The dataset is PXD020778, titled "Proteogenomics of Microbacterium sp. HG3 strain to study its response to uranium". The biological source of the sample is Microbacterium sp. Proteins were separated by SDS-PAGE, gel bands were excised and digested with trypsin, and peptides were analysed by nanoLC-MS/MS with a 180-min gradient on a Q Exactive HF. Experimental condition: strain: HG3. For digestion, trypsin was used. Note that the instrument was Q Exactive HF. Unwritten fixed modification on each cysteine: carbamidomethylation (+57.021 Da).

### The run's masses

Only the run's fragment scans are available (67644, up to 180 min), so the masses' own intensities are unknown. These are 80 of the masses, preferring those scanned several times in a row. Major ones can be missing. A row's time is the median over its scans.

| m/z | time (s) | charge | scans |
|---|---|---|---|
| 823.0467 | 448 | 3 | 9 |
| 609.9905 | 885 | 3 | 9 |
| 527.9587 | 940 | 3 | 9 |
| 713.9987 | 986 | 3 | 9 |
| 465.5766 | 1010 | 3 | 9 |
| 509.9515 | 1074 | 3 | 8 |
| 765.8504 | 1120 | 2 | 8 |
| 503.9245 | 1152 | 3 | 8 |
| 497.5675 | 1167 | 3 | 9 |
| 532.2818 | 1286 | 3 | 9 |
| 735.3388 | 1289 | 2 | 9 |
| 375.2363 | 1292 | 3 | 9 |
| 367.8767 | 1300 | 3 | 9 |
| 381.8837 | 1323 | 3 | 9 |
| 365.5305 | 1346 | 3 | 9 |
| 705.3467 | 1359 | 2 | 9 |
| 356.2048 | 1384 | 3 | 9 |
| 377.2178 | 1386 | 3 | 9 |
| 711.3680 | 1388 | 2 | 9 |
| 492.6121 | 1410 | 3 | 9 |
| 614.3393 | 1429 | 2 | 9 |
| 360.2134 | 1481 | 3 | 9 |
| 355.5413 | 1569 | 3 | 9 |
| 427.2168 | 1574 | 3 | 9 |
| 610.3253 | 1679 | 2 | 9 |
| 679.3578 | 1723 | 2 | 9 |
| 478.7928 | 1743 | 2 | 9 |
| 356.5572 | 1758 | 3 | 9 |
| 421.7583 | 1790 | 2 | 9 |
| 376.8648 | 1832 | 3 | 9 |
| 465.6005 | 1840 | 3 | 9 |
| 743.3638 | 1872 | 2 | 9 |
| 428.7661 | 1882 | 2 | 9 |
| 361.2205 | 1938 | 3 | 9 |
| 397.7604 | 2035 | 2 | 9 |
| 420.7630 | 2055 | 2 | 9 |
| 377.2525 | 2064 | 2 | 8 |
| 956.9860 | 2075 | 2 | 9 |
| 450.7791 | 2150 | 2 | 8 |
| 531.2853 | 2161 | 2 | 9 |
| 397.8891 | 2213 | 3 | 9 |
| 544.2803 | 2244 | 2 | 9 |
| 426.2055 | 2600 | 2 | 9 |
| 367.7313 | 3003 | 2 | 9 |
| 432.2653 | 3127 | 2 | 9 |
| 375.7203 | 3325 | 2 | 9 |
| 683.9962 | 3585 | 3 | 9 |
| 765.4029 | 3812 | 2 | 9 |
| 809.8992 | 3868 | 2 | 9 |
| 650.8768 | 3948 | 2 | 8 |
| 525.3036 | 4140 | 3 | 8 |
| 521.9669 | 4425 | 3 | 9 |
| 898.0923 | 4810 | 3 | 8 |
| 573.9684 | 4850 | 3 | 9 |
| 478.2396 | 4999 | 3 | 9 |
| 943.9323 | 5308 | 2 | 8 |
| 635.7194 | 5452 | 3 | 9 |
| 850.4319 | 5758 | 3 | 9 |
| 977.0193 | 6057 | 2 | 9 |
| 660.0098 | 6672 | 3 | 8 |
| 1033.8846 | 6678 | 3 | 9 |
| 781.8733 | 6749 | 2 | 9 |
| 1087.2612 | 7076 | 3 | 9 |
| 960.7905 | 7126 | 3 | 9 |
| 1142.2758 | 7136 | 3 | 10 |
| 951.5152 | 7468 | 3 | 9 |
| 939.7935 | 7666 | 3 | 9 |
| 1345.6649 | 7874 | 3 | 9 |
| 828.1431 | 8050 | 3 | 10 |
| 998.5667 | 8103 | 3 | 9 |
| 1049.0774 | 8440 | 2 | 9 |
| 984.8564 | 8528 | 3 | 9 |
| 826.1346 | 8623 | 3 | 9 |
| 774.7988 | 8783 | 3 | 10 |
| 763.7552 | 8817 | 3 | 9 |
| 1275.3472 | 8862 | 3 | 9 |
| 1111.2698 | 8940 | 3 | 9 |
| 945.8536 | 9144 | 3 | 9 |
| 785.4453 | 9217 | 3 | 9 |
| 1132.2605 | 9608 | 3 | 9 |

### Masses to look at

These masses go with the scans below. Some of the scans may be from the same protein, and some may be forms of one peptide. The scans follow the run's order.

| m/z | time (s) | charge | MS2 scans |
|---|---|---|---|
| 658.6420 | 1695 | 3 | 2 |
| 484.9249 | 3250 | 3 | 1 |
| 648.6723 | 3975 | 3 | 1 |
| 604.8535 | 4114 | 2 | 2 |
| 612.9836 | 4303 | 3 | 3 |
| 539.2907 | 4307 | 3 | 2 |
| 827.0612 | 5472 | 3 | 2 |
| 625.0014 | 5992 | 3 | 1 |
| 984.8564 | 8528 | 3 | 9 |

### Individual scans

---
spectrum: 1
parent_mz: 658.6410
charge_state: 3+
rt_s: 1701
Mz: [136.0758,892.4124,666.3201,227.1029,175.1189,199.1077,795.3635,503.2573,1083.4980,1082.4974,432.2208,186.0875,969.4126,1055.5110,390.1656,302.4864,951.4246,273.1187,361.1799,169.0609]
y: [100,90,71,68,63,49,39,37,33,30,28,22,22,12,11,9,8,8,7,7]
Peptide matches:
1. YPNAHQGGSGLPEYAAADR (90%)
Peaks accounted for: {"136.08": "imm Y", "175.12": "y1", "186.09": "int(NA)", "199.11": "int(PE-CO)", "227.10": "int(PE)", "273.12": "y2-NH3", "361.18": "y3", "390.17": "int(PEY)", "432.22": "y4", "503.26": "y5", "666.32": "y6", "795.36": "y7", "892.41": "y8", "969.41": "b10", "1082.50": "b11", "1083.50": "b11 isotope"}

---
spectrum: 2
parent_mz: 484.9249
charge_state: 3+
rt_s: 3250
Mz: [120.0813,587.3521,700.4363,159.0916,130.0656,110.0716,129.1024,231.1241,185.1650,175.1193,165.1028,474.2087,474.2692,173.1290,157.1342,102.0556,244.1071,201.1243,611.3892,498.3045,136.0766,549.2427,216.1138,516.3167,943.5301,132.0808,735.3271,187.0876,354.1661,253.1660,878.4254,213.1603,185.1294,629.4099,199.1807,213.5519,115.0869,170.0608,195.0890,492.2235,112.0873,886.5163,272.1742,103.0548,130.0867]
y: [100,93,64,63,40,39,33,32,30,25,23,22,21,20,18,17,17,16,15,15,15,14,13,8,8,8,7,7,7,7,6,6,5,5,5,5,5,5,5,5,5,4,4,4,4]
Peptide matches:
1. EDKHGWLLRLDA (99%)
From: Branched-chain amino acid aminotransferase (NMQ05_10025, A0ACD4B1Y8, Microbacterium maritypicum)
Peaks accounted for: {"102.06": "a1", "110.07": "imm H", "112.09": "imm R-NH3", "159.09": "imm W", "187.09": "b3²⁺", "474.27": "y4", "492.22": "b4-H2O", "498.30": "int(LRLD)", "549.24": "b5-H2O", "587.35": "y5", "700.44": "y6", "735.33": "b6-H2O", "886.52": "y7", "943.53": "y8"}

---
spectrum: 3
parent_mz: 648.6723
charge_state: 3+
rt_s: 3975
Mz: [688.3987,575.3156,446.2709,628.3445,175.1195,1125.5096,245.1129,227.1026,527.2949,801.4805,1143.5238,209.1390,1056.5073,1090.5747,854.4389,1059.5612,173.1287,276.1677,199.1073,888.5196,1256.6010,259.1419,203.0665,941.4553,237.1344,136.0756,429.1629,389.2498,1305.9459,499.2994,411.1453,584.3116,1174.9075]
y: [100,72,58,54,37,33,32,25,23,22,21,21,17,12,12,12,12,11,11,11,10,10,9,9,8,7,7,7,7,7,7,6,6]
Peptide matches:
1. DGRVVTPESDSILEGITR (99%)
From: Branched-chain amino acid aminotransferase (NMQ05_10025, A0ACD4B1Y8, Microbacterium maritypicum)
Peaks accounted for: {"175.12": "y1", "199.11": "int(TP)", "203.07": "int(SD)", "227.10": "int(PE)", "259.14": "y2-NH3", "276.17": "y2", "389.25": "y3", "429.16": "int(PESD)", "446.27": "y4", "499.30": "a5", "527.29": "b5", "575.32": "y5", "628.34": "b6", "688.40": "y6", "801.48": "y7", "854.44": "b8", "888.52": "y8", "941.46": "b9", "1056.51": "b10", "1090.57": "y10", "1125.51": "b11-H2O", "1143.52": "b11", "1256.60": "b12"}

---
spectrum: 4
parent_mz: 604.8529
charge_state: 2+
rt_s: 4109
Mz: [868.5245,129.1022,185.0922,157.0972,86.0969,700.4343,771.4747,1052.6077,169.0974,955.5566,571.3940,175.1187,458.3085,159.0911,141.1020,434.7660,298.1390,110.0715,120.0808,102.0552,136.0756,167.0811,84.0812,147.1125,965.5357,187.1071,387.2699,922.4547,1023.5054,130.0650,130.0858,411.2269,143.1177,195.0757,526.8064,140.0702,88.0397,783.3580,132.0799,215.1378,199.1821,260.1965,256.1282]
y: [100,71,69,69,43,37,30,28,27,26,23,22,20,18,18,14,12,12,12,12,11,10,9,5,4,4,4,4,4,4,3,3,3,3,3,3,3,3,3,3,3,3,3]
Peptide matches:
1. GVPSPAELAVLR (99%)
Peaks accounted for: {"86.10": "imm L/I", "102.06": "imm E", "129.10": "a2", "141.10": "int(PA-CO)", "157.10": "b2", "167.08": "int(PS-H2O)", "169.10": "int(PA)", "175.12": "y1", "185.09": "int(PS)", "256.13": "int(SPA)", "298.14": "int(PAE)", "387.27": "y3", "411.23": "int(PAEL)", "434.77": "y8²⁺", "458.31": "y4", "526.81": "y10²⁺", "571.39": "y5", "700.43": "y6", "771.47": "y7", "868.52": "y8", "955.56": "y9", "1052.61": "y10"}

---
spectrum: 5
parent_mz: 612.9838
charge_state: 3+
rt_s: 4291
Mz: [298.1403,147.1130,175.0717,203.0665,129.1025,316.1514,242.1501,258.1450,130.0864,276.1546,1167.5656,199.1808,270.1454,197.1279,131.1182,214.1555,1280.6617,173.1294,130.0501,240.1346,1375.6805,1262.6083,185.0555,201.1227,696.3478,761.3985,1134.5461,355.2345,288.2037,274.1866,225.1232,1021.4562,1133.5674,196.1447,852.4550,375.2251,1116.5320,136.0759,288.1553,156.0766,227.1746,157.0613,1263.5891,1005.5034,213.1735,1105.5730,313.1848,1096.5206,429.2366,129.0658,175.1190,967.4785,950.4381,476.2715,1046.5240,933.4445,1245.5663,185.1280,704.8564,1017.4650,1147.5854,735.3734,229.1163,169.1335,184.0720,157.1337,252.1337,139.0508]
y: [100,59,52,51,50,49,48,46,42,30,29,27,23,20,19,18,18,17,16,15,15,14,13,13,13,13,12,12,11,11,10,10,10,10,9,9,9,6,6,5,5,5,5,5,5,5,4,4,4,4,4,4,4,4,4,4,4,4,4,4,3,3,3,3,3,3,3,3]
Peptide matches:
1. DSLLQLAEDRGYTVEK (99%)
From: Branched-chain amino acid aminotransferase (NMQ05_10025, A0ACD4B1Y8, Microbacterium maritypicum)
Peaks accounted for: {"129.10": "y1-H2O", "130.09": "y1-NH3", "136.08": "imm Y", "147.11": "y1", "157.13": "int(LA-CO)", "173.13": "int(SL-CO)", "175.07": "a2", "185.06": "b2-H2O", "185.13": "int(LA)", "199.18": "int(LL-CO)", "201.12": "int(SL)", "203.07": "b2", "214.16": "int(LQ-CO)", "227.17": "int(LL)", "229.12": "int(VE)", "242.15": "int(LQ)", "258.15": "y2-H2O", "276.15": "y2", "288.16": "a3", "298.14": "b3-H2O", "313.18": "int(QLA)", "316.15": "b3", "355.23": "int(LLQ)", "375.23": "y3", "429.24": "b4", "476.27": "y4", "696.35": "y6", "704.86": "y12²⁺", "761.40": "y13²⁺", "852.46": "y7", "967.48": "y8", "1096.52": "y9", "1167.57": "y10", "1280.66": "y11"}

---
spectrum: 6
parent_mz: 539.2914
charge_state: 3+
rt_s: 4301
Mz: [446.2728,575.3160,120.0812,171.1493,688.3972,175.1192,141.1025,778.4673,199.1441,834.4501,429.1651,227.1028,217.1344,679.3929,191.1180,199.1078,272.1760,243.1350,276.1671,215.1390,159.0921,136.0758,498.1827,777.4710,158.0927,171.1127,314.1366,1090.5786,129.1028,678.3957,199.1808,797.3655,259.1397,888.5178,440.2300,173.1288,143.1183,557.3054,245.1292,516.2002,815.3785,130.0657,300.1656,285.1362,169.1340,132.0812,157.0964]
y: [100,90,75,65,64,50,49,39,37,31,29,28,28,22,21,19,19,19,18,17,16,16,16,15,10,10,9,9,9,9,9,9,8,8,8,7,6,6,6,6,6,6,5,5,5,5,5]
Against scan 3, this peptide measures about 328.14 Da lighter. Shared peaks include scan 3's y1, y2, y4, y5, y6, y8 and y10. Shifted by that mass: scan 3's b11 to 815.38 (b8 here).
Peptide matches:
1. VVTPESDSILEGITR (99%)
From: Branched-chain amino acid aminotransferase (NMQ05_10025, A0ACD4B1Y8, Microbacterium maritypicum)
Peaks accounted for: {"143.12": "int(GI-CO)", "158.09": "y1-NH3", "171.11": "int(GI)", "171.15": "a2", "175.12": "y1", "199.11": "int(TP)", "199.14": "b2", "215.14": "int(IT)", "227.10": "int(PE)", "243.14": "int(LE)", "259.14": "y2-NH3", "276.17": "y2", "314.14": "int(PES)", "429.17": "int(PESD)", "446.27": "y4", "557.31": "y5-H2O", "575.32": "y5", "688.40": "y6", "797.37": "b8-H2O", "815.38": "b8", "888.52": "y8", "1090.58": "y10"}

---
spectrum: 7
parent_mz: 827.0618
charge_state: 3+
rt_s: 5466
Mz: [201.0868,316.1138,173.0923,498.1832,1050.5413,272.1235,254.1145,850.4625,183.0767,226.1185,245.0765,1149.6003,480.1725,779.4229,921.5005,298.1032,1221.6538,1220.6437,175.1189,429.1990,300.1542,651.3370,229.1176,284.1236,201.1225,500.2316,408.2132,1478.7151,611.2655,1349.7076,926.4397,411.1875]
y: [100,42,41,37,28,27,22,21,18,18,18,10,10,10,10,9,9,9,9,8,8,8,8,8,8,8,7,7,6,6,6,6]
Peptide matches:
1. EAAEDLAEATEEAVEAAKATASSSK (99%)
Peaks accounted for: {"173.09": "a2", "183.08": "b2-H2O", "201.09": "b2", "201.12": "int(DL-CO)", "229.12": "int(DL)", "245.08": "int(ED)", "254.11": "b3-H2O", "272.12": "b3", "298.10": "int(AED-H2O)", "300.15": "int(DLA)", "316.11": "int(AED)", "408.21": "y4", "429.20": "int(AEDL)", "498.18": "b5-H2O", "611.27": "b6-H2O", "651.34": "y7", "779.42": "y8", "850.46": "y9", "921.50": "y10", "1050.54": "y11", "1149.60": "y12", "1220.64": "y13", "1221.65": "y13 isotope", "1349.71": "y14", "1478.72": "y15"}

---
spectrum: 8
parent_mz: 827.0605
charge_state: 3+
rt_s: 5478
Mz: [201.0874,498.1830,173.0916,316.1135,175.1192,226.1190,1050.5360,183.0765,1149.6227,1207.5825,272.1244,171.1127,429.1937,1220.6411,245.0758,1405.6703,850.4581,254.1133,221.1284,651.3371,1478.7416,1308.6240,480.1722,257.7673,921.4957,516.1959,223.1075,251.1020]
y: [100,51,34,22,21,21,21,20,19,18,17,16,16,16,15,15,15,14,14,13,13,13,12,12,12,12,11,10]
Same precursor as scan 7 and at about the same time. Recurring here: scan 7's b3, y7, y9, y10, y11, y12, y13 and y15.
Peptide matches:
1. EAAEDLAEATEEAVEAAKATASSSK (90%)
Peaks accounted for: {"171.11": "int(AV)", "173.09": "a2", "183.08": "b2-H2O", "201.09": "b2", "245.08": "int(ED)", "254.11": "b3-H2O", "272.12": "b3", "316.11": "int(AED)", "498.18": "b5-H2O", "516.20": "b5", "651.34": "y7", "850.46": "y9", "921.50": "y10", "1050.54": "y11", "1149.62": "y12", "1220.64": "y13", "1478.74": "y15"}

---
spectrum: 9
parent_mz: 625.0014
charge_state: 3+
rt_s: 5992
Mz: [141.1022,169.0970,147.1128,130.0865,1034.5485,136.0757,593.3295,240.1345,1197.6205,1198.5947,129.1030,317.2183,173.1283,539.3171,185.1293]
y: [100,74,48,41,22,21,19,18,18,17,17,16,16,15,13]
Peptide matches:
1. PAASVLHYAQEIFEGIK (99%)
From: Branched-chain amino acid aminotransferase (NMQ05_10025, A0ACD4B1Y8, Microbacterium maritypicum)
Peaks accounted for: {"129.10": "y1-H2O", "130.09": "y1-NH3", "136.08": "imm Y", "141.10": "a2", "147.11": "y1", "169.10": "b2", "240.13": "b3", "317.22": "y3", "539.32": "b6", "593.33": "y5", "1034.55": "y9", "1197.62": "y10"}

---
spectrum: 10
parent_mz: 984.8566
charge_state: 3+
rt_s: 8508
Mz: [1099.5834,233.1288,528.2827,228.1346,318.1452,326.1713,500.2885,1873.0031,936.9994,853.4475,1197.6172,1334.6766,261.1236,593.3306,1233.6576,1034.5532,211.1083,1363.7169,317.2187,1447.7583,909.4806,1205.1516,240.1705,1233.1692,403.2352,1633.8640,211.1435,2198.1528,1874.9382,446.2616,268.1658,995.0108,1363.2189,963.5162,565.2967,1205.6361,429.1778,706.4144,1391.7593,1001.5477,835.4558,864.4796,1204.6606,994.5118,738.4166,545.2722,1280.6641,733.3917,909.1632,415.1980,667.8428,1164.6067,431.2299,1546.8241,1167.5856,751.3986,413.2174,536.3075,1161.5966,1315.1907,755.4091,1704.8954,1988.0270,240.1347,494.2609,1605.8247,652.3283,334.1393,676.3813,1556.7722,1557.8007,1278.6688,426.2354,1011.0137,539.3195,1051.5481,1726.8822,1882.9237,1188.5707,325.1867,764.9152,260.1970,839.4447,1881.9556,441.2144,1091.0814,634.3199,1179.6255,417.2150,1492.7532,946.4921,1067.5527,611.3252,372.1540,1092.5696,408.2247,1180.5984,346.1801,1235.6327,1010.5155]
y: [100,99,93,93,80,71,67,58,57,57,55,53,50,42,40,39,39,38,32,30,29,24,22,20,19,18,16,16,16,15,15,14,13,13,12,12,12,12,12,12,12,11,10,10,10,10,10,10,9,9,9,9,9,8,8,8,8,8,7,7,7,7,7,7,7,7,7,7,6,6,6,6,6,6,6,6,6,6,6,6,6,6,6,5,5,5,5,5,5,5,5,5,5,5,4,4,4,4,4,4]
Compared with scan 9, the neutral mass is about 1079.57 Da heavier. Shared peaks include scan 9's y3, y5, y9 and y10.
Peptide matches:
1. VQPYGPIPLDPAASVLHYAQEIFEGIK (99%)
From: Branched-chain amino acid aminotransferase (NMQ05_10025, A0ACD4B1Y8, Microbacterium maritypicum)
Peaks accounted for: {"211.11": "b2-NH3", "211.14": "int(PI)", "228.13": "b2", "233.13": "int(PY-CO)", "240.13": "int(PAA)", "260.20": "y2", "261.12": "int(PY)", "268.17": "int(GPI)", "317.22": "y3", "318.15": "int(PYG)", "325.19": "b3", "326.17": "int(PLD)", "334.14": "int(FEG)", "415.20": "int(PYGP)", "426.24": "int(PAASV)", "431.23": "int(YGPI)", "446.26": "y4", "494.26": "int(PLDPA)", "528.28": "int(PYGPI)", "536.31": "int(PIPLD)", "539.32": "int(PAASVL)", "545.27": "b5", "565.30": "int(PLDPAA)", "593.33": "y5", "667.84": "y11²⁺", "706.41": "y6", "755.41": "b7", "764.92": "y13-H2O²⁺", "835.46": "y7", "937.00": "y17²⁺", "946.49": "y8-NH3", "963.52": "y8", "994.51": "y18²⁺", "995.01": "y18²⁺ isotope", "1034.55": "y9", "1099.58": "y20²⁺", "1197.62": "y10", "1233.17": "y23²⁺", "1334.68": "y11", "1363.22": "y25²⁺", "1363.72": "y25²⁺ isotope", "1447.76": "y12", "1546.82": "y13", "1633.86": "y14", "1704.90": "y15", "1873.00": "y17", "1988.03": "y18", "2198.15": "y20"}

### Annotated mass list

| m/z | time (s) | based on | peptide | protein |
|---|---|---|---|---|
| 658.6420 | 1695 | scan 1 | YPNAHQGGSGLPEYAAADR | - |
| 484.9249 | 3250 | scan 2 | EDKHGWLLRLDA | Branched-chain amino acid aminotransferase (A0ACD4B1Y8) |
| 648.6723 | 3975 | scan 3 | DGRVVTPESDSILEGITR | Branched-chain amino acid aminotransferase (A0ACD4B1Y8) |
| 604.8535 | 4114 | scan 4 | GVPSPAELAVLR | - |
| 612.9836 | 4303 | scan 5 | DSLLQLAEDRGYTVEK | Branched-chain amino acid aminotransferase (A0ACD4B1Y8) |
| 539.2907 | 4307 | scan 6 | VVTPESDSILEGITR | Branched-chain amino acid aminotransferase (A0ACD4B1Y8) |
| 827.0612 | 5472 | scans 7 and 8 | EAAEDLAEATEEAVEAAKATASSSK | - |
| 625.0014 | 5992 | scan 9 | PAASVLHYAQEIFEGIK | Branched-chain amino acid aminotransferase (A0ACD4B1Y8) |
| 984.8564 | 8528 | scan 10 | VQPYGPIPLDPAASVLHYAQEIFEGIK | Branched-chain amino acid aminotransferase (A0ACD4B1Y8) |

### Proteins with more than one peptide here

- Scans 2, 3, 5, 6, 9 and 10: 6 peptides of Branched-chain amino acid aminotransferase (NMQ05_10025, A0ACD4B1Y8, Microbacterium maritypicum). These scans cover residues 62-88, 256-289 and 355-366 of its 366 residues.